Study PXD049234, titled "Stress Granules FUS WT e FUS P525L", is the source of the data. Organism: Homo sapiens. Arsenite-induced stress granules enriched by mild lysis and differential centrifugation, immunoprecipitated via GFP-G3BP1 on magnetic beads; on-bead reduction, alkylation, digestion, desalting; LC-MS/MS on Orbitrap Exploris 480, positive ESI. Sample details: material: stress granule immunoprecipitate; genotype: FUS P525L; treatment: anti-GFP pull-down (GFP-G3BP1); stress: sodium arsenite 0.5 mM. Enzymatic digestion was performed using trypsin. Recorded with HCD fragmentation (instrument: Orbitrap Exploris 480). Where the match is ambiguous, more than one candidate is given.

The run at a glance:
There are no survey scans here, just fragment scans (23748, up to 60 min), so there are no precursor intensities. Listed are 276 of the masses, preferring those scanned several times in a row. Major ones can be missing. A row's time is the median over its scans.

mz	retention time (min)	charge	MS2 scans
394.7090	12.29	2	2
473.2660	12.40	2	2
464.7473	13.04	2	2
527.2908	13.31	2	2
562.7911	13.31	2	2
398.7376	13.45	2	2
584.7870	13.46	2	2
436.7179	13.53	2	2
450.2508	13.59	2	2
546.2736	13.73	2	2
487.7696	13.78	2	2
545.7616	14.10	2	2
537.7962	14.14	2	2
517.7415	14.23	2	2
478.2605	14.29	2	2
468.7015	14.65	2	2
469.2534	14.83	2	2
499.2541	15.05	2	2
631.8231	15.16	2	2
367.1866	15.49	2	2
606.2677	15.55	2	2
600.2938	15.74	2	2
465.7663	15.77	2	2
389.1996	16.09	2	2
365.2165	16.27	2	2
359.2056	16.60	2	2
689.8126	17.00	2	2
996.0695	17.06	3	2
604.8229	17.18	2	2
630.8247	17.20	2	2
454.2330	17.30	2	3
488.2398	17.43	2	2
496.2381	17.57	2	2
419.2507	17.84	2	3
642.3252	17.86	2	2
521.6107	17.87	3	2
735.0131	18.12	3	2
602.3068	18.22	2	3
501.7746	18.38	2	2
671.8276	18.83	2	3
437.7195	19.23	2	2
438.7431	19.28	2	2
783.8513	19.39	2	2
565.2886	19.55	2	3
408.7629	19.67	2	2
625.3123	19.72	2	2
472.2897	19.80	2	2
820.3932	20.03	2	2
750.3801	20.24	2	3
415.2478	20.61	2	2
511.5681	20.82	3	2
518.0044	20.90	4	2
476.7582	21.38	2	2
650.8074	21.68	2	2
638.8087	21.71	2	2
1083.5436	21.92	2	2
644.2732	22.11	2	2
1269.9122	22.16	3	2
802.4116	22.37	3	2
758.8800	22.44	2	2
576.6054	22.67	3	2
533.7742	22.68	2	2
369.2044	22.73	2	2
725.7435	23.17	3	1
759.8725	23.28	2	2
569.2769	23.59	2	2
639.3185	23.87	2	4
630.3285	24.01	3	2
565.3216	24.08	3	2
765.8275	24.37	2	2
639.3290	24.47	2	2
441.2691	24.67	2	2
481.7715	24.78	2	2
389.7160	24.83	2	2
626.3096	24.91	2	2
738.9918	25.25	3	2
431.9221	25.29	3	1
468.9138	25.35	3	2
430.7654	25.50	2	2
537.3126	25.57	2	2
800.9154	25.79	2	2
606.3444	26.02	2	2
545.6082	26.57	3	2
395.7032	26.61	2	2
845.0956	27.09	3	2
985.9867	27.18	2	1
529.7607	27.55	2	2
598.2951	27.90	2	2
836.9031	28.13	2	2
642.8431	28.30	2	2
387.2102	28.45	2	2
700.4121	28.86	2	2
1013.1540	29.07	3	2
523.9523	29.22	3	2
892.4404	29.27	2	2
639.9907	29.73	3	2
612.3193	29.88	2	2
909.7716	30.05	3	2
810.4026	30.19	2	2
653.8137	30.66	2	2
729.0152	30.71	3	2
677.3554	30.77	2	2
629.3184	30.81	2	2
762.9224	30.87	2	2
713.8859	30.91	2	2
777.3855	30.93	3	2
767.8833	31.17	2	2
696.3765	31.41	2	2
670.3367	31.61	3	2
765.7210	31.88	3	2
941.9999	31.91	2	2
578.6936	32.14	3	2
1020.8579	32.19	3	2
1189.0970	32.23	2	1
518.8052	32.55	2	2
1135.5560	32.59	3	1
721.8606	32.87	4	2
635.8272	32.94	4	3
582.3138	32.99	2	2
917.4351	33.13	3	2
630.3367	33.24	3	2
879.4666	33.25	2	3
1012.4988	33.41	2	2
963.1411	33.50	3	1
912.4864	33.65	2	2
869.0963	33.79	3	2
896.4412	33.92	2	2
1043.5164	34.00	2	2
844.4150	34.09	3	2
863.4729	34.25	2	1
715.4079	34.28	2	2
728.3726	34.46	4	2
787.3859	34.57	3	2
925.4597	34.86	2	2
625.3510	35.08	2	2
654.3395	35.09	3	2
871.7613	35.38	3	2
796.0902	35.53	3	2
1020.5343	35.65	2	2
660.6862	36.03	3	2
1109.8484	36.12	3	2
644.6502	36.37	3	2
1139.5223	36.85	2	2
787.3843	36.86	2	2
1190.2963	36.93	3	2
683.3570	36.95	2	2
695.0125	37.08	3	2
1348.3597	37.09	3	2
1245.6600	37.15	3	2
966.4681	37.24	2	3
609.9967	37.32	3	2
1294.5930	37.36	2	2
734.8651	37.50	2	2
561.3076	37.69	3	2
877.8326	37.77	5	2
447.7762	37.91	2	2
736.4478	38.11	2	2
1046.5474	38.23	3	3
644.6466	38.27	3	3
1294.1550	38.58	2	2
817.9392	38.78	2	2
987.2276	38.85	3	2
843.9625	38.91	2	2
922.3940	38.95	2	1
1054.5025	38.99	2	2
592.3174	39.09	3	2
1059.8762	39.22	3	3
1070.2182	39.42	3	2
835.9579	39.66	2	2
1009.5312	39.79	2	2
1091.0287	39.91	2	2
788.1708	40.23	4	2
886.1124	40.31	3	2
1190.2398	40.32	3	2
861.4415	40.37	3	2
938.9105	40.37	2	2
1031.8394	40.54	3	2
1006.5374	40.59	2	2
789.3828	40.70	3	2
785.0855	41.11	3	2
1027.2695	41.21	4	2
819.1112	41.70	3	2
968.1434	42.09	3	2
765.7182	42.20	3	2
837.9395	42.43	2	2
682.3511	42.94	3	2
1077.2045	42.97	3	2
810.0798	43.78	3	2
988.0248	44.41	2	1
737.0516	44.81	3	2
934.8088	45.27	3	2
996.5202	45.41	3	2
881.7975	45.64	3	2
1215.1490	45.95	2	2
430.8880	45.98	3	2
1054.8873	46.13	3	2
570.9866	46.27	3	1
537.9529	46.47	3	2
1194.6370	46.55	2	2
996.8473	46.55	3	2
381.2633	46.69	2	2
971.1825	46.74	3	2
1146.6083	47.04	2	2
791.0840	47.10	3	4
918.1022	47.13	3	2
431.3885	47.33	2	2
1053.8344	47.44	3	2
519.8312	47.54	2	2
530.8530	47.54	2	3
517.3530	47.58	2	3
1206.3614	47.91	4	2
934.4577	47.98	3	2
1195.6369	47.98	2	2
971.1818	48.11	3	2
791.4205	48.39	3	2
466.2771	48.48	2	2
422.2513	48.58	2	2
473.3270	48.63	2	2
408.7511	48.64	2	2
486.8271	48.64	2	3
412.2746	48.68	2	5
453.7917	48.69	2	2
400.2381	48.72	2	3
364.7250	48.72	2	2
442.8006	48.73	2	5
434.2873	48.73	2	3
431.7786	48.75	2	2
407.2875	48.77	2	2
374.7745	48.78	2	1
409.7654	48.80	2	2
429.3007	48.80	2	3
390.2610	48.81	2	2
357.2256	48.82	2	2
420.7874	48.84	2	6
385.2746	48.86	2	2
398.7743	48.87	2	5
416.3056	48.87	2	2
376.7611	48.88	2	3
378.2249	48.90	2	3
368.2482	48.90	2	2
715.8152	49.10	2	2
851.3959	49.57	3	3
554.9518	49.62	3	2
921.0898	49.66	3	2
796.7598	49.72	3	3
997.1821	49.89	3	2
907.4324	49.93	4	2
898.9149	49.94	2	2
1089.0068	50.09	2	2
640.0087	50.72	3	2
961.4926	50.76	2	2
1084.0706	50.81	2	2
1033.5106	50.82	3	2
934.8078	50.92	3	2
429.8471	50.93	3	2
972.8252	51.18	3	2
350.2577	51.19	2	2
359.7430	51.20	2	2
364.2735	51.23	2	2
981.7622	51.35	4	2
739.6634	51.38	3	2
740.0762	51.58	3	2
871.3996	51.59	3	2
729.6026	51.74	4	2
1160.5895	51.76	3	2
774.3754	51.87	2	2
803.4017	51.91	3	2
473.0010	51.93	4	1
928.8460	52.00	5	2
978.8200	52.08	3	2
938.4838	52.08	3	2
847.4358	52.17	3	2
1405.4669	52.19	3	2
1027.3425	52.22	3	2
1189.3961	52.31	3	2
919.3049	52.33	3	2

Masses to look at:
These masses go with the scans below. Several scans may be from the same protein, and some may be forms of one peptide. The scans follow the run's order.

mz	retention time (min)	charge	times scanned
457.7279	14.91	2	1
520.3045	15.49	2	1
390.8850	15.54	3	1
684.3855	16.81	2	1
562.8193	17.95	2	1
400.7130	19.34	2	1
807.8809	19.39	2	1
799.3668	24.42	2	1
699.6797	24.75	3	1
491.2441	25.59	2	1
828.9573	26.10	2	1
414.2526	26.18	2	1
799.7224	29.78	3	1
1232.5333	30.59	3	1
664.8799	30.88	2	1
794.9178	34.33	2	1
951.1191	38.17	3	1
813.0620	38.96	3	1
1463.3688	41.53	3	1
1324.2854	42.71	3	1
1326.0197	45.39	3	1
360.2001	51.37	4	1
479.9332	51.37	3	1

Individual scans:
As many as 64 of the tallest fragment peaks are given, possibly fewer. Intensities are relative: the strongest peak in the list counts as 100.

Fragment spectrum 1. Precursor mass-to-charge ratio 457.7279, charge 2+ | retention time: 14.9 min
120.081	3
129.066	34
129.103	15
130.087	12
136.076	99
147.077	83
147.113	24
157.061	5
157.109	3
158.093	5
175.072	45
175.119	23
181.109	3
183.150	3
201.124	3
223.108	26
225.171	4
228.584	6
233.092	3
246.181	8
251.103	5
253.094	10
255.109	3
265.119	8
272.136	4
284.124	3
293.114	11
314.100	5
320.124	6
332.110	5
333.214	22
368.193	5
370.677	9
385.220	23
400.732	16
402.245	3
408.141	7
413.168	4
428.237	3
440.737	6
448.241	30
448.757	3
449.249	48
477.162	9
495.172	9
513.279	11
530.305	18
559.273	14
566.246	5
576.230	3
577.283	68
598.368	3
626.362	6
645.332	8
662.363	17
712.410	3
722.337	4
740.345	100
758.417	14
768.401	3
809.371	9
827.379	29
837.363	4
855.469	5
Hits:
  HDPYINR (weak, 60%)
Protein: mRNA-decapping enzyme 1B (DCP1B, Q8IZD4), if the peptide is right
Peak labels:
m/z 136.076: imm. Y
m/z 157.109: y(1)-H2O
m/z 158.093: y(1)-NH3
m/z 175.119: y(1)
m/z 253.094: b(2)
m/z 272.136: y(2)-NH3
m/z 370.677: b(6)(2+)
m/z 385.220: y(3)-NH3
m/z 402.245: y(3)
m/z 645.332: y(5)-NH3
m/z 662.363: y(5)
m/z 722.337: b(6)-H2O
m/z 740.345: b(6)

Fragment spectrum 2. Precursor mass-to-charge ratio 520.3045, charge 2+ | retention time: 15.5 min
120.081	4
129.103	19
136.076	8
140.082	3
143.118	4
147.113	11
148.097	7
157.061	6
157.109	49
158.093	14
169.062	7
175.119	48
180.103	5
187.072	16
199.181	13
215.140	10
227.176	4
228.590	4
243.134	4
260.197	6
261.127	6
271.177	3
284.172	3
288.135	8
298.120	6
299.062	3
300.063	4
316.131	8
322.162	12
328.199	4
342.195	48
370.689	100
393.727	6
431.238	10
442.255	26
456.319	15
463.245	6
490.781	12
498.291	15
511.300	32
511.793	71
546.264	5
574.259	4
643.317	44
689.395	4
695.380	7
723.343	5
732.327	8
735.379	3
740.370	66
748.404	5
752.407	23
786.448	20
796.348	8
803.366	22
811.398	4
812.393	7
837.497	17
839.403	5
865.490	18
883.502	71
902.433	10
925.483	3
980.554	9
Hits:
  RPPTATAGLR (very strong, 99%)
Protein: RNA-binding protein MEX3D (MEX3D, Q86XN8)
Peak labels:
m/z 157.109: y(1)-H2O
m/z 158.093: y(1)-NH3
m/z 175.119: y(1)
m/z 271.177: y(2)-NH3
m/z 328.199: y(3)-NH3
m/z 393.727: y(8)(2+)
m/z 442.255: y(9)(2+)
m/z 511.300: p-H2O(2+)
m/z 511.793: p-NH3(2+)
m/z 689.395: y(7)
m/z 695.380: b(7)
m/z 735.379: b(8)-NH3
m/z 752.407: b(8)
m/z 786.448: y(8)
m/z 837.497: a(9)
m/z 865.490: b(9)
m/z 883.502: y(9)
Another precursor seems to contribute: EGIPPDQQR (2+), giving b(2) 187.072, y(3) 431.238, y(4) 546.264, y(5) 643.317, y(6) 740.370

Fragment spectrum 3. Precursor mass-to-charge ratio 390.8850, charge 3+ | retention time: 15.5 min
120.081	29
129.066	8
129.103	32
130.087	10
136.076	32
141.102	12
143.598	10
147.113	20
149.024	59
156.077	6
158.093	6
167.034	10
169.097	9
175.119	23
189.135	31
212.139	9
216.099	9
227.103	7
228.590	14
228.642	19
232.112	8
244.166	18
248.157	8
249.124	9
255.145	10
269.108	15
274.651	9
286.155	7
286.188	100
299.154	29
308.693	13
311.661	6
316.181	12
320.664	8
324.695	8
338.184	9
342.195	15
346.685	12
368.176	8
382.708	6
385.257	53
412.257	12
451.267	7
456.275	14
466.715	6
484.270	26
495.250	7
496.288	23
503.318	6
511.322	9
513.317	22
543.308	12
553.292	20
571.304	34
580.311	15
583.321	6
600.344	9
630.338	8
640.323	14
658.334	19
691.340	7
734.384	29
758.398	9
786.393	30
Hits: no confident match

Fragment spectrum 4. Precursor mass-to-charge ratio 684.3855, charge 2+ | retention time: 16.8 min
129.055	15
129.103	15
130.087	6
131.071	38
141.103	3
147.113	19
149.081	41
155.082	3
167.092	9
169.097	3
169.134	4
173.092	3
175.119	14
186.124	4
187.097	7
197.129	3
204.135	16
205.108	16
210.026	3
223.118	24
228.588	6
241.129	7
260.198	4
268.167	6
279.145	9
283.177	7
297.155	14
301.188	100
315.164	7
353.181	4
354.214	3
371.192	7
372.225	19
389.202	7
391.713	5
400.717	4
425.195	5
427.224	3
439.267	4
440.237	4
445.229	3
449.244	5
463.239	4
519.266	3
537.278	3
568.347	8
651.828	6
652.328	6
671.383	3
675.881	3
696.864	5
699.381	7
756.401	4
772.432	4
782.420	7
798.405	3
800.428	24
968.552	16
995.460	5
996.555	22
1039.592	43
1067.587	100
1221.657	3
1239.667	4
Hits:
  SRAPTSVTPVAPGK (very strong, 99%)
Protein: mRNA-decapping enzyme 1B (DCP1B, Q8IZD4)
Peak labels:
m/z 129.103: y(1)-H2O
m/z 130.087: y(1)-NH3
m/z 141.103: AP-CO internal
m/z 147.113: y(1)
m/z 155.082: PG internal
m/z 169.097: AP internal
m/z 169.134: PV-CO internal
m/z 186.124: y(2)-H2O
m/z 197.129: PV internal
m/z 204.135: y(2)
m/z 268.167: PVA internal
m/z 283.177: y(3)-H2O
m/z 301.188: y(3)
m/z 354.214: y(4)-H2O
m/z 372.225: y(4)
m/z 389.202: TSVT internal
m/z 391.713: b(8)-H2O(2+)
m/z 400.717: b(8)(2+)
m/z 440.237: b(9)-H2O(2+)
m/z 449.244: b(9)(2+)
m/z 568.347: y(6)
m/z 671.383: a(7)
m/z 675.881: p-NH3(2+)
m/z 699.381: b(7)
m/z 772.432: a(8)
m/z 782.420: b(8)-H2O
m/z 800.428: b(8)
m/z 968.552: a(10)
m/z 996.555: b(10)
m/z 1039.592: a(11)
m/z 1067.587: b(11)
m/z 1221.657: b(13)

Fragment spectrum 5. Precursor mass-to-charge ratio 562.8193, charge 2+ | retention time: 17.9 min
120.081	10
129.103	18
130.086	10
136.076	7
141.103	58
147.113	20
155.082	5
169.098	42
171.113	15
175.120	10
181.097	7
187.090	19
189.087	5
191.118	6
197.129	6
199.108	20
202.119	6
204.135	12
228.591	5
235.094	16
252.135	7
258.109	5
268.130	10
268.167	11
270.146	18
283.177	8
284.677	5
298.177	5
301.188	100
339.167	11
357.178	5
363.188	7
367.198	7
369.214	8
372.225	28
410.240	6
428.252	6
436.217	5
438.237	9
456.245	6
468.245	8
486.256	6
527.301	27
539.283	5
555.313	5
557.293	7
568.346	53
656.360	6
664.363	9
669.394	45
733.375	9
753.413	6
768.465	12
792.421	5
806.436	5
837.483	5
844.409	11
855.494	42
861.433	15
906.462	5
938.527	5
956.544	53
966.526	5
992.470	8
Relative to scan 4, this peptide measures about 243.13 Da lighter. Recurring here: scan 4's y(1), y(2), y(3), y(4) and y(6). Shifted by that mass: scan 4's b(7) to 456.245 (b(5) here), b(8) to 557.293 (b(6) here), b(10) to 753.413 (b(8) here).
Hits:
  APTSVTPVAPGK (very strong, 99%)
Protein: mRNA-decapping enzyme 1B (DCP1B, Q8IZD4)
Peak labels:
m/z 129.103: y(1)-H2O
m/z 130.086: y(1)-NH3
m/z 141.103: a(2)
m/z 147.113: y(1)
m/z 155.082: PG internal
m/z 169.098: b(2)
m/z 171.113: VA internal
m/z 181.097: PT-H2O internal
m/z 189.087: TS internal
m/z 197.129: PV internal
m/z 199.108: PT internal
m/z 204.135: y(2)
m/z 252.135: b(3)-H2O
m/z 268.167: PVA internal
m/z 270.146: b(3)
m/z 283.177: y(3)-H2O
m/z 284.677: y(6)(2+)
m/z 298.177: VTP internal
m/z 301.188: y(3)
m/z 339.167: b(4)-H2O
m/z 357.178: b(4)
m/z 369.214: TPVA internal
m/z 372.225: y(4)
m/z 428.252: y(9)(2+)
m/z 438.237: b(5)-H2O
m/z 456.245: b(5)
m/z 486.256: PTSVT internal
m/z 527.301: y(11)(2+)
m/z 539.283: b(6)-H2O
m/z 557.293: b(6)
m/z 568.346: y(6)
m/z 669.394: y(7)
m/z 753.413: b(8)
m/z 768.465: y(8)
m/z 806.436: b(9)-H2O
m/z 837.483: y(9)-H2O
m/z 855.494: y(9)
m/z 938.527: y(10)-H2O
m/z 956.544: y(10)

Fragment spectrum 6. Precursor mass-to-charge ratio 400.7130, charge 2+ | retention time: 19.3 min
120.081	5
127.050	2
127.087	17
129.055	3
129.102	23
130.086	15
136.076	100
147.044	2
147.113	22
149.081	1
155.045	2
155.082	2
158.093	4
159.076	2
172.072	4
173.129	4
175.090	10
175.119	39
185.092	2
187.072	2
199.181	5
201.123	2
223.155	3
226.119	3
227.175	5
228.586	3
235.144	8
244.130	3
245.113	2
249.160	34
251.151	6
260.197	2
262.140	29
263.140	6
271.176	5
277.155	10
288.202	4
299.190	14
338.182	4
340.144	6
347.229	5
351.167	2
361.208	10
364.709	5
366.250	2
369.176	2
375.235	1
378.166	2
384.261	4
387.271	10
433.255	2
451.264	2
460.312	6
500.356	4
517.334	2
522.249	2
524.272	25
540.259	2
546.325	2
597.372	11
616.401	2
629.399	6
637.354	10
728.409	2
Hits: unassigned

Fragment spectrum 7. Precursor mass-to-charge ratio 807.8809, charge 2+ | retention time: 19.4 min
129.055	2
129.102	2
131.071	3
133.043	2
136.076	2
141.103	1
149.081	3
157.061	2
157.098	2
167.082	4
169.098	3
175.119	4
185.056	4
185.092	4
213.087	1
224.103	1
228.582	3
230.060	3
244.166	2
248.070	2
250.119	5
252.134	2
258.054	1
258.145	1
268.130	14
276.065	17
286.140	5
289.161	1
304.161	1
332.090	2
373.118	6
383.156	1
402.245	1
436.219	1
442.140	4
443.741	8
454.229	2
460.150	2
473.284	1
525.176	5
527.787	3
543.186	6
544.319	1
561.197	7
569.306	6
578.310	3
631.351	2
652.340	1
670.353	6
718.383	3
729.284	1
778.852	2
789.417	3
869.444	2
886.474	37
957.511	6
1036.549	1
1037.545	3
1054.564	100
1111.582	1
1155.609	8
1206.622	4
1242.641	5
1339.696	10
Hits:
  C[+57.0215]DPSTPAPASSAALNR (very strong, 99%)
Protein: mRNA-decapping enzyme 1B (DCP1B, Q8IZD4)
Peak labels:
m/z 133.043: a(1)
m/z 141.103: PA-CO internal
m/z 157.098: PS-CO internal
m/z 167.082: PS-H2O internal
m/z 169.098: PA internal
m/z 175.119: y(1)
m/z 185.092: PS internal
m/z 213.087: DP internal
m/z 248.070: a(2)
m/z 258.054: b(2)-H2O
m/z 268.130: PST-H2O internal
m/z 276.065: b(2)
m/z 286.140: PST internal
m/z 289.161: y(2)
m/z 373.118: b(3)
m/z 402.245: y(3)
m/z 442.140: b(4)-H2O
m/z 443.741: y(9)(2+)
m/z 454.229: PSTPA internal
m/z 460.150: b(4)
m/z 473.284: y(4)
m/z 527.787: y(11)(2+)
m/z 543.186: b(5)-H2O
m/z 544.319: y(5)
m/z 561.197: b(5)
m/z 569.306: y(12)-H2O(2+)
m/z 578.310: y(12)(2+)
m/z 631.351: y(6)
m/z 670.353: y(14)(2+)
m/z 718.383: y(7)
m/z 729.284: b(7)
m/z 789.417: y(8)
m/z 869.444: y(9)-NH3
m/z 886.474: y(9)
m/z 957.511: y(10)
m/z 1036.549: y(11)-H2O
m/z 1037.545: y(11)-NH3
m/z 1054.564: y(11)
m/z 1155.609: y(12)
m/z 1242.641: y(13)
m/z 1339.696: y(14)

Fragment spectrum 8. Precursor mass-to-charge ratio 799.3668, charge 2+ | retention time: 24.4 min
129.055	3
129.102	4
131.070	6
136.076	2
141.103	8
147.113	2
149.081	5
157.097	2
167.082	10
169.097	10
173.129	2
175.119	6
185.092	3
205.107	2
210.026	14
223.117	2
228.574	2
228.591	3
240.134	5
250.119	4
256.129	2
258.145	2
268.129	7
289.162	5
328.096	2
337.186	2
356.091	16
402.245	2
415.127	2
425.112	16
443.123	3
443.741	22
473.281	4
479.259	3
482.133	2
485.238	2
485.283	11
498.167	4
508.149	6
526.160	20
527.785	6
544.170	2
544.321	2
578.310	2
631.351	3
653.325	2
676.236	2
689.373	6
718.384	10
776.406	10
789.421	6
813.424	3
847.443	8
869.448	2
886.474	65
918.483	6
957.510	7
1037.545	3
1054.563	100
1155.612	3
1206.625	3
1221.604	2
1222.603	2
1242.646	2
Relative to scan 7, this peptide measures about 17.03 Da lighter. Shared peaks include scan 7's y(9), y(9)(2+), y(10), y(11), y(11)(2+), y(12), y(12)(2+) and y(13). Moved by the same mass: scan 7's b(3) to 356.091, b(4) to 443.123, b(5) to 544.170.
Hits:
  C[+39.9949]DPSTPAPASSAALNR (moderate, 70%)
Protein: mRNA-decapping enzyme 1B (DCP1B, Q8IZD4), if the peptide is right
Peak labels:
m/z 141.103: PA-CO internal
m/z 157.097: PS-CO internal
m/z 167.082: PS-H2O internal
m/z 169.097: PA internal
m/z 175.119: y(1)
m/z 185.092: PS internal
m/z 240.134: APA internal
m/z 256.129: PAS internal
m/z 289.162: y(2)
m/z 328.096: a(3)
m/z 337.186: PAPA internal
m/z 356.091: b(3)
m/z 402.245: y(3)
m/z 415.127: a(4)
m/z 425.112: b(4)-H2O
m/z 443.123: b(4)
m/z 443.741: y(9)(2+)
m/z 473.281: y(4)
m/z 479.259: y(10)(2+)
m/z 485.238: PASSAA internal
m/z 526.160: b(5)-H2O
m/z 527.785: y(11)(2+)
m/z 544.170: b(5)
m/z 544.321: y(5)
m/z 578.310: y(12)(2+)
m/z 631.351: y(6)
m/z 718.384: y(7)
m/z 789.421: y(8)
m/z 869.448: y(9)-NH3
m/z 886.474: y(9)
m/z 957.510: y(10)
m/z 1037.545: y(11)-NH3
m/z 1054.563: y(11)
m/z 1155.612: y(12)
m/z 1242.646: y(13)

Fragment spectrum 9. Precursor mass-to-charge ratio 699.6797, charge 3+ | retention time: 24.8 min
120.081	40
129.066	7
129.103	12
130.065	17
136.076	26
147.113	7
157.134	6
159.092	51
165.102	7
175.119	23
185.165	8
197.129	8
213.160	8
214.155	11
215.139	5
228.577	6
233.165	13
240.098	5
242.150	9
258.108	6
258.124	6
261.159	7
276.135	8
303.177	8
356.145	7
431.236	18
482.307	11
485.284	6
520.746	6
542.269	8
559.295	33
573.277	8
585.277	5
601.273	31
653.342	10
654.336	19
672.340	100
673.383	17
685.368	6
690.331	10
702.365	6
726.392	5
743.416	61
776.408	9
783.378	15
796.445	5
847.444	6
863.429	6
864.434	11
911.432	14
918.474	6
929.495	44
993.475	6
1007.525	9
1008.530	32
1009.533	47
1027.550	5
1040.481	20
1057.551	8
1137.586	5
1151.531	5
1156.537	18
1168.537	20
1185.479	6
Hits:
  FQQHLEQEQWALQQQR (very strong, 99%)
Protein: Centrosomal protein of 131 kDa (CEP131, Q9UPN4)
Peak labels:
m/z 120.081: imm. F
m/z 159.092: imm. W
m/z 175.119: y(1)
m/z 214.155: LQ-CO internal
m/z 240.098: EQ-H2O internal
m/z 242.150: LQ internal
m/z 258.108: EQ internal
m/z 258.124: b(2)-H2O
m/z 276.135: b(2)
m/z 303.177: y(2)
m/z 431.236: y(3)
m/z 520.746: b(8)(2+)
m/z 542.269: y(4)-NH3
m/z 559.295: y(4)
m/z 654.336: b(5)
m/z 726.392: y(6)-NH3
m/z 743.416: y(6)
m/z 783.378: b(6)
m/z 911.432: b(7)
m/z 929.495: y(7)
m/z 1040.481: b(8)
m/z 1057.551: y(8)
m/z 1168.537: b(9)

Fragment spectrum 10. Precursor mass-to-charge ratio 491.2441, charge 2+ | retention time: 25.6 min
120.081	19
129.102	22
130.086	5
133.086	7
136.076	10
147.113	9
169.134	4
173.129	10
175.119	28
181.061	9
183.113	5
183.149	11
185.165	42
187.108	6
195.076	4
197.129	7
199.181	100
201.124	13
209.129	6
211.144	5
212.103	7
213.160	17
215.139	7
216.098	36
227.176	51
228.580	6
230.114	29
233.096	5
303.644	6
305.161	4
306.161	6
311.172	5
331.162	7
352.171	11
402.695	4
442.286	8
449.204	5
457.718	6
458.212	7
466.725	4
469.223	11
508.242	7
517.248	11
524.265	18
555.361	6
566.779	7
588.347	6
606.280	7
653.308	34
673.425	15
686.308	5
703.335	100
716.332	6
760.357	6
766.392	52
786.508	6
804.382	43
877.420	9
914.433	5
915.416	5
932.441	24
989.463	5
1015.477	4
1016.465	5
Hits:
  SQIEAMFR (very strong, 99%)
Protein: Unhealthy ribosome biogenesis protein 2 homolog (URB2, Q14146)
Peak labels:
m/z 120.081: imm. F
m/z 175.119: y(1)
m/z 216.098: b(2)
m/z 305.161: y(2)-NH3
m/z 311.172: b(3)-H2O
m/z 524.265: y(4)
m/z 653.308: y(5)
m/z 766.392: y(6)
m/z 877.420: y(7)-NH3

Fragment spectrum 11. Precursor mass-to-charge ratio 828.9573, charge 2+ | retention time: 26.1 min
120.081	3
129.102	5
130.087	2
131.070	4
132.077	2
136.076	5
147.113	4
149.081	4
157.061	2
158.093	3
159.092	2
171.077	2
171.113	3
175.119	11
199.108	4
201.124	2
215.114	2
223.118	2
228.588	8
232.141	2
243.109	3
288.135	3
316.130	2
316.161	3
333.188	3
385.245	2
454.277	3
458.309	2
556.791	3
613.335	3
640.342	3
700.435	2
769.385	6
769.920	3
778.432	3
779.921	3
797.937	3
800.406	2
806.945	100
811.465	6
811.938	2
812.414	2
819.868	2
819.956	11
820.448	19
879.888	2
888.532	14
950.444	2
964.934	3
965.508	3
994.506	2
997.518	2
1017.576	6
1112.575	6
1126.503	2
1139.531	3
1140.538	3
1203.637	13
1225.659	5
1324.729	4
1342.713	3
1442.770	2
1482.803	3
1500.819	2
Hits:
  TPVRGEEPVFIVTGR (very strong, 99%)
Protein: RNA-binding protein MEX3D (MEX3D, Q86XN8)
Peak labels:
m/z 120.081: imm. F
m/z 158.093: y(1)-NH3
m/z 171.113: a(2)
m/z 175.119: y(1)
m/z 199.108: b(2)
m/z 201.124: VT internal
m/z 215.114: y(2)-NH3
m/z 232.141: y(2)
m/z 316.161: y(3)-NH3
m/z 333.188: y(3)
m/z 454.277: b(4)
m/z 556.791: b(10)(2+)
m/z 613.335: b(11)(2+)
m/z 640.342: b(6)
m/z 769.385: b(7)
m/z 769.920: y(14)-NH3(2+)
m/z 778.432: y(14)(2+)
m/z 819.956: p-H2O(2+)
m/z 820.448: p-NH3(2+)
m/z 888.532: y(8)
m/z 965.508: b(9)
m/z 1017.576: y(9)
m/z 1112.575: b(10)
m/z 1203.637: y(11)
m/z 1225.659: b(11)
m/z 1324.729: b(12)
m/z 1342.713: y(12)-NH3
m/z 1482.803: b(14)

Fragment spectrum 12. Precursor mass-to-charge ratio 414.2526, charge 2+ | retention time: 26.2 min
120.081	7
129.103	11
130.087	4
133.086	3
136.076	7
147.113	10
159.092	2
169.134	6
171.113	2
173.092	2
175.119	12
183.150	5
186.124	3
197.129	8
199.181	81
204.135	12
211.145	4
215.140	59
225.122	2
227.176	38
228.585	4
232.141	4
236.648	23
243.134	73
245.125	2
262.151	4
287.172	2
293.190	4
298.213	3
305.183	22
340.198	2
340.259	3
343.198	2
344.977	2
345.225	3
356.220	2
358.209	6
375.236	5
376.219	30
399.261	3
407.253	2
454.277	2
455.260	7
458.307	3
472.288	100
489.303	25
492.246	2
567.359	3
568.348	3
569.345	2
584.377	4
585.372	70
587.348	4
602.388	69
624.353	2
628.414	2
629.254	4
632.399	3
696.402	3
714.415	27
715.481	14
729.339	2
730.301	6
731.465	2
Hits:
  LELPLSR (very strong, 99%)
Protein: RNA-binding protein MEX3D (MEX3D, Q86XN8)
Peak labels:
m/z 175.119: y(1)
m/z 183.150: LP-CO internal
m/z 211.145: LP internal
m/z 215.140: a(2)
m/z 225.122: b(2)-H2O
m/z 236.648: y(4)(2+)
m/z 243.134: b(2)
m/z 245.125: y(2)-NH3
m/z 262.151: y(2)
m/z 293.190: y(5)(2+)
m/z 356.220: b(3)
m/z 358.209: y(3)-NH3
m/z 375.236: y(3)
m/z 454.277: y(4)-H2O
m/z 455.260: y(4)-NH3
m/z 472.288: y(4)
m/z 567.359: y(5)-H2O
m/z 568.348: y(5)-NH3
m/z 585.372: y(5)
m/z 696.402: y(6)-H2O
m/z 714.415: y(6)
Another precursor seems to contribute: LLLIATGK (2+), giving y(1) 147.113, y(2) 204.135, b(2) 227.176, y(3) 305.183, b(3) 340.259, y(4) 376.219, y(5) 489.303, y(6) 602.388

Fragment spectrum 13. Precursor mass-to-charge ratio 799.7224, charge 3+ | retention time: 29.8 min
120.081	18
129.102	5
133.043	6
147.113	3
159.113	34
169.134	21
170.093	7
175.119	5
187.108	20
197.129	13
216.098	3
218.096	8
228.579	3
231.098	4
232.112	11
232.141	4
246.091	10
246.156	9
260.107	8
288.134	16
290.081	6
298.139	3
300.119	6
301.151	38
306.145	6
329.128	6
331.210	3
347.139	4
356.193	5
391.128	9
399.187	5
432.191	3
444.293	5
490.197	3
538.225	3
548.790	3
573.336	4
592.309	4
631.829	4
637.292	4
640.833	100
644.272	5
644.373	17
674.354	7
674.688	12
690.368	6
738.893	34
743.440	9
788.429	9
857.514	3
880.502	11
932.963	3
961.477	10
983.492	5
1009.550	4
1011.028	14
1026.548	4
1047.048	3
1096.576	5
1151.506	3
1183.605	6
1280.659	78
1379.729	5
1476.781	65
Hits:
  SVNMTEC[+57.0215]VPVPSSEHVAEIVGR (very strong, 99%)
Protein: RNA-binding protein MEX3D (MEX3D, Q86XN8) (or a close relative)
Peak labels:
m/z 133.043: imm. C(cam)
m/z 159.113: a(2)
m/z 169.134: VP-CO internal
m/z 175.119: y(1)
m/z 187.108: b(2)
m/z 197.129: VP internal
m/z 218.096: NM-CO internal
m/z 231.098: TE internal
m/z 232.112: C[+57.0215]V-CO internal
m/z 232.141: y(2)
m/z 246.091: NM internal
m/z 260.107: C[+57.0215]V internal
m/z 290.081: EC[+57.0215] internal
m/z 301.151: b(3)
m/z 329.128: NMT-H2O internal
m/z 331.210: y(3)
m/z 347.139: NMT internal
m/z 391.128: TEC[+57.0215] internal
m/z 432.191: b(4)
m/z 444.293: y(4)
m/z 490.197: TEC[+57.0215]V internal
m/z 538.225: PSSEH internal
m/z 548.790: y(10)(2+)
m/z 573.336: y(5)
m/z 592.309: y(11)(2+)
m/z 631.829: y(12)-H2O(2+)
m/z 637.292: PSSEHV internal
m/z 640.833: y(12)(2+)
m/z 644.272: b(6)-H2O
m/z 644.373: y(6)
m/z 690.368: y(13)(2+)
m/z 738.893: y(14)(2+)
m/z 743.440: y(7)
m/z 788.429: y(15)(2+)
m/z 880.502: y(8)
m/z 932.963: y(17)(2+)
m/z 983.492: y(18)(2+)
m/z 1009.550: y(9)
m/z 1096.576: y(10)
m/z 1183.605: y(11)
m/z 1280.659: y(12)
m/z 1379.729: y(13)
m/z 1476.781: y(14)

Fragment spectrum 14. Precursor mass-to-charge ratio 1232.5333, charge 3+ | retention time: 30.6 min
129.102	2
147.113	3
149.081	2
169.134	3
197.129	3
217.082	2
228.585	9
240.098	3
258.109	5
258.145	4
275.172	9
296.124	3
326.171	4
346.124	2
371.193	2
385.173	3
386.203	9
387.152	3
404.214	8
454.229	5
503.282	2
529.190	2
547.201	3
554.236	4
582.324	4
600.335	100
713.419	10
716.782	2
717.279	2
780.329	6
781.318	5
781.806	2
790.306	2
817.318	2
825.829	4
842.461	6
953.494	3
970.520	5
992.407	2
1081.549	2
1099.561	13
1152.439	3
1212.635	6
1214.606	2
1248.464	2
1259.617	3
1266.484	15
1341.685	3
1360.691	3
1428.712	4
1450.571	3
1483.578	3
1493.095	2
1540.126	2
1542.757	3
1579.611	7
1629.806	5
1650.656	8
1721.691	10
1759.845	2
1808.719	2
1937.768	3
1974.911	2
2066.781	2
Hits:
  N[+0.9840]GFPHPEPDC[+57.0215]NPSEAASEESNSEIEQEIPVEQK (very strong, 98%)
Protein: Nucleolar RNA helicase 2 (DDX21, Q9NR30)
Peak labels:
m/z 129.102: y(1)-H2O
m/z 147.113: y(1)
m/z 169.134: PV-CO internal
m/z 197.129: PV internal
m/z 217.082: SE internal
m/z 240.098: EQ-H2O internal
m/z 258.109: EQ internal
m/z 258.145: y(2)-NH3
m/z 275.172: y(2)
m/z 326.171: PVE internal
m/z 346.124: SEE internal
m/z 371.193: IEQ internal
m/z 385.173: PSEA internal
m/z 386.203: y(3)-H2O
m/z 387.152: EQE internal
m/z 404.214: y(3)
m/z 454.229: PVEQ internal
m/z 503.282: y(4)
m/z 554.236: b(5)
m/z 582.324: y(5)-H2O
m/z 600.335: y(5)
m/z 713.419: y(6)
m/z 716.782: b(13)-H2O(2+)
m/z 717.279: b(13)-NH3(2+)
m/z 780.329: b(7)
m/z 790.306: b(14)(2+)
m/z 817.318: b(15)-NH3(2+)
m/z 825.829: b(15)(2+)
m/z 842.461: y(7)
m/z 953.494: y(8)-NH3
m/z 970.520: y(8)
m/z 992.407: b(9)
m/z 1081.549: y(9)-H2O
m/z 1099.561: y(9)
m/z 1152.439: b(10)
m/z 1212.635: y(10)
m/z 1248.464: b(11)-H2O
m/z 1266.484: b(11)
m/z 1341.685: y(11)
m/z 1428.712: y(12)
m/z 1450.571: b(13)
m/z 1483.578: b(27)-NH3(2+)
m/z 1540.126: b(28)-NH3(2+)
m/z 1542.757: y(13)
m/z 1579.611: b(14)
m/z 1629.806: y(14)
m/z 1650.656: b(15)
m/z 1721.691: b(16)
m/z 1808.719: b(17)
m/z 1937.768: b(18)
m/z 1974.911: y(17)

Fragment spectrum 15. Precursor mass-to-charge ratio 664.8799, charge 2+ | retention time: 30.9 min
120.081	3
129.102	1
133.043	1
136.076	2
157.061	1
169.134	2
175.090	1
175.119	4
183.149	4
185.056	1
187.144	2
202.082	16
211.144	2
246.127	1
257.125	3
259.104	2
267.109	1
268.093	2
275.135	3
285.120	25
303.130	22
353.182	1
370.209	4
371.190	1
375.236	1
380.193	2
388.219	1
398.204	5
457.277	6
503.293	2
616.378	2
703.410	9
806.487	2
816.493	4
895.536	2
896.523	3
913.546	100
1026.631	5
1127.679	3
Hits:
  SNTLPISLQSIR (very strong, 99%)
Protein: Leucine-rich PPR motif-containing protein, mitochondrial (LRPPRC, P42704)
Peak labels:
m/z 175.119: y(1)
m/z 183.149: LP-CO internal
m/z 185.056: b(2)-NH3
m/z 202.082: b(2)
m/z 211.144: LP internal
m/z 275.135: a(3)
m/z 285.120: b(3)-H2O
m/z 303.130: b(3)
m/z 375.236: y(3)
m/z 398.204: b(4)-H2O
m/z 457.277: y(8)(2+)
m/z 503.293: y(4)
m/z 616.378: y(5)
m/z 703.410: y(6)
m/z 816.493: y(7)
m/z 895.536: y(8)-H2O
m/z 896.523: y(8)-NH3
m/z 913.546: y(8)
m/z 1026.631: y(9)
m/z 1127.679: y(10)

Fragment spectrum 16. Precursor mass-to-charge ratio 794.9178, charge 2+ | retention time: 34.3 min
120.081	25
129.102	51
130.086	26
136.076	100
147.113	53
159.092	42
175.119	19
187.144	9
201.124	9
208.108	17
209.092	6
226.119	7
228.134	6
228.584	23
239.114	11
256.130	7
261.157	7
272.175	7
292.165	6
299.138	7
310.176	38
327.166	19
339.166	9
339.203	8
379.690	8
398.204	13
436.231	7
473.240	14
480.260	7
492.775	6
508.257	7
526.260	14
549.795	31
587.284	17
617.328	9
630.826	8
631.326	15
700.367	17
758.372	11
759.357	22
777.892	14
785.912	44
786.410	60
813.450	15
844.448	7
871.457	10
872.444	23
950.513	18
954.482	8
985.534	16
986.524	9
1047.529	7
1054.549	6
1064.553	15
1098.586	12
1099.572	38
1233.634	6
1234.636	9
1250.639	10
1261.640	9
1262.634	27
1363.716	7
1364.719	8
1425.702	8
Hits:
  QPLWNHLLNYYK (very strong, 99%)
Protein: Regulator of nonsense transcripts 1 (UPF1, Q92900)
Peak labels:
m/z 129.102: y(1)-H2O
m/z 130.086: y(1)-NH3
m/z 136.076: imm. Y
m/z 147.113: y(1)
m/z 159.092: imm. W
m/z 208.108: b(2)-H2O
m/z 209.092: b(2)-NH3
m/z 226.119: b(2)
m/z 228.134: LN internal
m/z 292.165: y(2)-H2O
m/z 310.176: y(2)
m/z 339.203: b(3)
m/z 379.690: b(6)-H2O(2+)
m/z 436.231: b(7)-H2O(2+)
m/z 473.240: y(3)
m/z 492.775: b(8)-H2O(2+)
m/z 508.257: b(4)-NH3
m/z 549.795: b(9)-H2O(2+)
m/z 587.284: y(4)
m/z 631.326: b(10)-H2O(2+)
m/z 700.367: y(5)
m/z 758.372: b(6)-H2O
m/z 759.357: b(6)-NH3
m/z 785.912: p-H2O(2+)
m/z 786.410: p-NH3(2+)
m/z 813.450: y(6)
m/z 871.457: b(7)-H2O
m/z 872.444: b(7)-NH3
m/z 950.513: y(7)
m/z 985.534: b(8)-NH3
m/z 1047.529: y(8)-NH3
m/z 1064.553: y(8)
m/z 1098.586: b(9)-H2O
m/z 1099.572: b(9)-NH3
m/z 1250.639: y(9)
m/z 1261.640: b(10)-H2O
m/z 1262.634: b(10)-NH3
m/z 1363.716: y(10)
m/z 1364.719: y(10)+i
m/z 1425.702: b(11)-NH3

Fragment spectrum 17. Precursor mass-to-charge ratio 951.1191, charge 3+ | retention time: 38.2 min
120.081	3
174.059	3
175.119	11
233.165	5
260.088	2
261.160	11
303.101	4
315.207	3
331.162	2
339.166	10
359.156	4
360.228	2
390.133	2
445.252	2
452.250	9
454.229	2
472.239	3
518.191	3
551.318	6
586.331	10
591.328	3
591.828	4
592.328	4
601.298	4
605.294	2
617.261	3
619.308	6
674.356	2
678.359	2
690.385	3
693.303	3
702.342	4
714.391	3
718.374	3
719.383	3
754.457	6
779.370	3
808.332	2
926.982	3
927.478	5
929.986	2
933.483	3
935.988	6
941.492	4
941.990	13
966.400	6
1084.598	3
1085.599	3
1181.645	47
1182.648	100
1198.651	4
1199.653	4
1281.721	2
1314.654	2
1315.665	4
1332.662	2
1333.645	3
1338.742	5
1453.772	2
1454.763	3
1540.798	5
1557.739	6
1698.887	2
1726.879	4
Hits: unknown

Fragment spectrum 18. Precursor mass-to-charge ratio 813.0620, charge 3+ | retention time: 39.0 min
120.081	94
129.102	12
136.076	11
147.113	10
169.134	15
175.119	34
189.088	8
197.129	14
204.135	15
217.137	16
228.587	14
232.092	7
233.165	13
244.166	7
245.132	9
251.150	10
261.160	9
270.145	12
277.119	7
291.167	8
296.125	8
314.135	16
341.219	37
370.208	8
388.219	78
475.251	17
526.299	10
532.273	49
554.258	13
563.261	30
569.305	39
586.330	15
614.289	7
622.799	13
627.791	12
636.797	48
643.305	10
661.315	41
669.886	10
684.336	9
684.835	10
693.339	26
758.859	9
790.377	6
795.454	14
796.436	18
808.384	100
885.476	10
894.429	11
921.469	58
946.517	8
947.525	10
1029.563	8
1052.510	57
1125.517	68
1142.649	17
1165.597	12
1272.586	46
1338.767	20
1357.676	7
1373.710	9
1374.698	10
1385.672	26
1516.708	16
Hits:
  SGSPRPTEPTDFLMLFEGSPSGK (very strong, 99%)
Protein: Centrosomal protein of 131 kDa (CEP131, Q9UPN4)
Peak labels:
m/z 120.081: imm. F
m/z 129.102: y(1)-H2O
m/z 147.113: y(1)
m/z 204.135: y(2)
m/z 217.137: LM-CO internal
m/z 232.092: b(3)
m/z 233.165: FL-CO internal
m/z 245.132: LM internal
m/z 261.160: FL internal
m/z 277.119: FE internal
m/z 291.167: y(3)
m/z 296.125: PTD-H2O internal
m/z 314.135: PTD internal
m/z 370.208: y(4)-H2O
m/z 388.219: y(4)
m/z 475.251: y(5)
m/z 532.273: y(6)
m/z 554.258: b(11)-H2O(2+)
m/z 563.261: b(11)(2+)
m/z 627.791: b(12)-H2O(2+)
m/z 636.797: b(12)(2+)
m/z 643.305: y(7)-H2O
m/z 661.315: y(7)
m/z 684.336: b(13)-H2O(2+)
m/z 684.835: b(13)-H2O(2+)+i
m/z 693.339: b(13)(2+)
m/z 758.859: b(14)(2+)
m/z 790.377: y(8)-H2O
m/z 808.384: y(8)
m/z 921.469: y(9)
m/z 1052.510: y(10)
m/z 1125.517: b(11)
m/z 1165.597: y(11)
m/z 1272.586: b(12)
m/z 1357.676: a(13)
m/z 1385.672: b(13)
m/z 1516.708: b(14)

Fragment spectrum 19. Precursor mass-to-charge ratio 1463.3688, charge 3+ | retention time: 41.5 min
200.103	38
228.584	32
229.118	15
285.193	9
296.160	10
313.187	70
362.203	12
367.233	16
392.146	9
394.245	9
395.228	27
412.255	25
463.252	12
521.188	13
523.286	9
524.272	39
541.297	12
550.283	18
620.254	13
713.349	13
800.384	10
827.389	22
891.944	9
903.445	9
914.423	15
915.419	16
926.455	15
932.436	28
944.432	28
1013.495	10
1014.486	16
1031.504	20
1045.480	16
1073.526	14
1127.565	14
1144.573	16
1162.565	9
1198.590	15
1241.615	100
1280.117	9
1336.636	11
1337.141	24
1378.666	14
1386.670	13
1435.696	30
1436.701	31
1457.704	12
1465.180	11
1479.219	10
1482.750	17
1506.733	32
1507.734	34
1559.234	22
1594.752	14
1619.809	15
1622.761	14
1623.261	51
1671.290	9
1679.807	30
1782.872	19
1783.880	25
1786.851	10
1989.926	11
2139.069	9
Hits:
  QALVEFEDVLGAC[+57.0215]NAVNYAADNQIYIAGHPAFVNYSTSQK (very strong, 99%)
Protein: Heterogeneous nuclear ribonucleoprotein L (HNRNPL, P14866)
Peak labels:
m/z 200.103: b(2)
m/z 229.118: VE internal
m/z 285.193: a(3)
m/z 296.160: b(3)-NH3
m/z 313.187: b(3)
m/z 362.203: y(3)
m/z 392.146: FED internal
m/z 394.245: b(4)-H2O
m/z 395.228: b(4)-NH3
m/z 412.255: b(4)
m/z 463.252: y(4)
m/z 521.188: EFED internal
m/z 523.286: b(5)-H2O
m/z 524.272: b(5)-NH3
m/z 541.297: b(5)
m/z 550.283: y(5)
m/z 713.349: y(6)
m/z 800.384: b(7)-NH3
m/z 827.389: y(7)
m/z 891.944: y(16)(2+)
m/z 914.423: b(8)-H2O
m/z 915.419: b(8)-H2O+i
m/z 926.455: y(8)
m/z 932.436: b(8)
m/z 1013.495: b(9)-H2O
m/z 1014.486: b(9)-NH3
m/z 1031.504: b(9)
m/z 1073.526: y(9)
m/z 1127.565: b(10)-NH3
m/z 1162.565: y(21)(2+)
m/z 1241.615: y(11)
m/z 1336.636: y(24)(2+)
m/z 1337.141: y(24)(2+)+i
m/z 1378.666: y(12)
m/z 1435.696: y(13)
m/z 1436.701: y(13)+i
m/z 1457.704: p-NH3(3+)
m/z 1506.733: y(14)
m/z 1507.734: y(14)+i
m/z 1619.809: y(15)
m/z 1622.761: b(30)(2+)
m/z 1623.261: b(30)(2+)+i
m/z 1782.872: y(16)
m/z 1783.880: y(16)+i

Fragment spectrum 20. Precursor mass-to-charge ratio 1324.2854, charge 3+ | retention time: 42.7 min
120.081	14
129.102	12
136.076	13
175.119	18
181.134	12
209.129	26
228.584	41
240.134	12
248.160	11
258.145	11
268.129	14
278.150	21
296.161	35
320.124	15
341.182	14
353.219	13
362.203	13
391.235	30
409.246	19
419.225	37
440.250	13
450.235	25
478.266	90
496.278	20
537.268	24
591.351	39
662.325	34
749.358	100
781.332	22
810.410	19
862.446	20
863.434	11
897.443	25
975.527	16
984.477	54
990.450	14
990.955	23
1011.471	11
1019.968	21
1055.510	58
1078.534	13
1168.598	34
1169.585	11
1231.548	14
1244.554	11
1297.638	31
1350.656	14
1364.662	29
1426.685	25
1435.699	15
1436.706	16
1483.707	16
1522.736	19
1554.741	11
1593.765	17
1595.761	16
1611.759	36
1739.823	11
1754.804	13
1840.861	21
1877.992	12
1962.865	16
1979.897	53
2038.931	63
Hits:
  GFDFQWPQPDKPMFFYVTQGQEEIASSGTSYLNR (strong, 90%)
Protein: Regulator of nonsense transcripts 1 (UPF1, Q92900)
Peak labels:
m/z 120.081: imm. F
m/z 136.076: imm. Y
m/z 175.119: y(1)
m/z 320.124: b(3)
m/z 341.182: PDK internal
m/z 781.332: b(6)
m/z 810.410: y(7)
m/z 897.443: y(8)
m/z 984.477: y(9)
m/z 1055.510: y(10)
m/z 1168.598: y(11)
m/z 1297.638: y(12)
m/z 1426.685: y(13)
m/z 1554.741: y(14)
m/z 1593.765: y(15)-H2O
m/z 1595.761: y(28)(2+)
m/z 1611.759: y(15)
m/z 1739.823: y(16)
m/z 1840.861: y(17)

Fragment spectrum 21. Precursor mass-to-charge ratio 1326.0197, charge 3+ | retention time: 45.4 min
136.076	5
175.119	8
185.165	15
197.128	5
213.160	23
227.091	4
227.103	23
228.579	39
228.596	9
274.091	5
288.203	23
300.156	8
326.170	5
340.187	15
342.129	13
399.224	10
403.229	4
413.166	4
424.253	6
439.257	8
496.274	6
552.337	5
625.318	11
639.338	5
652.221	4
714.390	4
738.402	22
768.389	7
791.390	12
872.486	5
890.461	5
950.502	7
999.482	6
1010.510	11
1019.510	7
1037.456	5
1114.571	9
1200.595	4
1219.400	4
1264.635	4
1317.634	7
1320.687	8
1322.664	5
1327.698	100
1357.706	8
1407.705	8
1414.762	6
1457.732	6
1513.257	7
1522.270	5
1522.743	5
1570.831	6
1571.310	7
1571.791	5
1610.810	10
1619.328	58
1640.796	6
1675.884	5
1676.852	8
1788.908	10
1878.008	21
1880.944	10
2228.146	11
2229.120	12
Hits:
  VLADPEIPVQVTQDIEPHLGALFTQMLEVGTTEDLR selected as M+1 (strong, 90%)
Protein: Unhealthy ribosome biogenesis protein 2 homolog (URB2, Q14146)
Peak labels:
m/z 175.119: y(1)
m/z 185.165: a(2)
m/z 213.160: b(2)
m/z 288.203: y(2)
m/z 300.156: LAD internal
m/z 340.187: PEI internal
m/z 342.129: DPE internal
m/z 399.224: b(4)
m/z 403.229: y(3)
m/z 413.166: ADPE internal
m/z 424.253: PVQV internal
m/z 439.257: EIPV internal
m/z 496.274: b(5)
m/z 625.318: b(6)
m/z 738.402: b(7)
m/z 791.390: y(7)
m/z 890.461: y(8)
m/z 1019.510: y(9)
m/z 1114.571: y(20)(2+)
m/z 1407.705: y(25)(2+)
m/z 1610.810: y(29)-NH3(2+)
m/z 1619.328: y(29)(2+)
m/z 1675.884: y(30)(2+)
m/z 1788.908: y(32)(2+)
m/z 1880.944: y(17)
m/z 2228.146: y(20)

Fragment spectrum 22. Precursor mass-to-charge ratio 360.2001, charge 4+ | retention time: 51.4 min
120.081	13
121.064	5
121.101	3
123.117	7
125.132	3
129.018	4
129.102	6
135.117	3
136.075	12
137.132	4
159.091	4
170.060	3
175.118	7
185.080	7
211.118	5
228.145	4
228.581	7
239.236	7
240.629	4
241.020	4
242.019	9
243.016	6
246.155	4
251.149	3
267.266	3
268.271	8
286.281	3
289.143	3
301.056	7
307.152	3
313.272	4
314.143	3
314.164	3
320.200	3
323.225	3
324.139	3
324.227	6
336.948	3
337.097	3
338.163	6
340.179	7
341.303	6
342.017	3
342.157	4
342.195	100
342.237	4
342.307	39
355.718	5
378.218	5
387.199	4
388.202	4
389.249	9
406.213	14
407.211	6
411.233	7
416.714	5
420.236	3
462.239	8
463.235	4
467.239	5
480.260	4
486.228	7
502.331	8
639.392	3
Hits:
  AREEIEAHITLR (strong, 90%)
Protein: RNA-binding protein MEX3D (MEX3D, Q86XN8)
Peak labels:
m/z 175.118: y(1)
m/z 211.118: b(2)-NH3
m/z 228.145: b(2)
m/z 320.200: y(5)(2+)
m/z 355.718: y(6)(2+)
m/z 389.249: y(3)
m/z 411.233: y(7)-H2O(2+)
m/z 420.236: y(7)(2+)
m/z 486.228: b(4)
m/z 502.331: y(4)
m/z 639.392: y(5)

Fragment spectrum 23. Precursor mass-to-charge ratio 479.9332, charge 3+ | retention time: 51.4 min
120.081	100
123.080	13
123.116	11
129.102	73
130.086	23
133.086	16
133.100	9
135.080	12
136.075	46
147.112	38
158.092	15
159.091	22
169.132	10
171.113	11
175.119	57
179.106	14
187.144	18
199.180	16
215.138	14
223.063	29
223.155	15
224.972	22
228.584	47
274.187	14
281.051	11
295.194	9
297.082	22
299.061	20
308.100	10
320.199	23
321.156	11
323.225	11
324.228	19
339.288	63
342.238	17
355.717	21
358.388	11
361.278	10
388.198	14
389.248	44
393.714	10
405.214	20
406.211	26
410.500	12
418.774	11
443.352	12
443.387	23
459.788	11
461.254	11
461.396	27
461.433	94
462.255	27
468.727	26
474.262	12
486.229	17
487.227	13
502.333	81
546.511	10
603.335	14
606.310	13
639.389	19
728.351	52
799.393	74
The same neutral mass as scan 22, at another charge and at about the same time. Shared peaks include scan 22's b(4), y(1), y(3), y(4), y(5), y(5)(2+) and y(6)(2+).
Hits:
  AREEIEAHITLR (very strong, 99%)
Protein: RNA-binding protein MEX3D (MEX3D, Q86XN8)
Peak labels:
m/z 158.092: y(1)-NH3
m/z 175.119: y(1)
m/z 320.199: y(5)(2+)
m/z 355.717: y(6)(2+)
m/z 389.248: y(3)
m/z 468.727: b(8)(2+)
m/z 474.262: p-NH3(3+)
m/z 486.229: b(4)
m/z 502.333: y(4)
m/z 639.389: y(5)
m/z 728.351: b(6)
m/z 799.393: b(7)

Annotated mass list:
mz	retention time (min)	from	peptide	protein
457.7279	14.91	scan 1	HDPYINR (uncertain)	DCP1B, if the peptide is right
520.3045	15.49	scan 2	RPPTATAGLR	MEX3D
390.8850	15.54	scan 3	unlabelled	-
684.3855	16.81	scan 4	SRAPTSVTPVAPGK	DCP1B
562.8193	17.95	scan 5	APTSVTPVAPGK	DCP1B
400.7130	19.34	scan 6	unlabelled	-
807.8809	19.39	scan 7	C[+57.0215]DPSTPAPASSAALNR	DCP1B
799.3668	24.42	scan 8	C[+39.9949]DPSTPAPASSAALNR (uncertain)	DCP1B, if the peptide is right
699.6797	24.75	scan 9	FQQHLEQEQWALQQQR	CEP131
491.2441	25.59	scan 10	SQIEAMFR	URB2
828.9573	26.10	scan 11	TPVRGEEPVFIVTGR	MEX3D
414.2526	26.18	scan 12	LELPLSR	MEX3D
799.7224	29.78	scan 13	SVNMTEC[+57.0215]VPVPSSEHVAEIVGR	MEX3D (or a close relative)
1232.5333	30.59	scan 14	N[+0.9840]GFPHPEPDC[+57.0215]NPSEAASEESNSEIEQEIPVEQK	DDX21
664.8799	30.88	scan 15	SNTLPISLQSIR	LRPPRC
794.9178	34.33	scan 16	QPLWNHLLNYYK	UPF1
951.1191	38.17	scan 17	unlabelled	-
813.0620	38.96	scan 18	SGSPRPTEPTDFLMLFEGSPSGK	CEP131
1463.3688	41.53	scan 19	QALVEFEDVLGAC[+57.0215]NAVNYAADNQIYIAGHPAFVNYSTSQK	HNRNPL
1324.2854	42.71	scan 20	GFDFQWPQPDKPMFFYVTQGQEEIASSGTSYLNR	UPF1
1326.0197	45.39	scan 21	VLADPEIPVQVTQDIEPHLGALFTQMLEVGTTEDLR selected as M+1	URB2
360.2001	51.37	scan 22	AREEIEAHITLR	MEX3D
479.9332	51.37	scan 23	AREEIEAHITLR	MEX3D

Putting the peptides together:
- Scans 2, 11, 12, 13, 22 and 23: 5 peptides of RNA-binding protein MEX3D (MEX3D, Q86XN8). These scans cover residues 176-197, 215-229, 330-341, 382-391 and 525-531 of its 651 residues. 1 of the peptides could also come from a close relative.
- Scans 4, 5 and 7: 3 peptides of mRNA-decapping enzyme 1B (DCP1B, Q8IZD4). These scans cover residues 369-398 of its 617 residues. Scans 1 and 8 may belong here too.
- Scans 9 and 18: 2 peptides of Centrosomal protein of 131 kDa (CEP131, Q9UPN4). These scans cover residues 87-109 and 778-793 of its 1083 residues.
- Scans 10 and 21: 2 peptides of Unhealthy ribosome biogenesis protein 2 homolog (URB2, Q14146). These scans cover residues 235-242 and 1209-1244 of its 1524 residues.
- Scans 16 and 20: 2 peptides of Regulator of nonsense transcripts 1 (UPF1, Q92900). These scans cover residues 745-778 and 893-904 of its 1129 residues.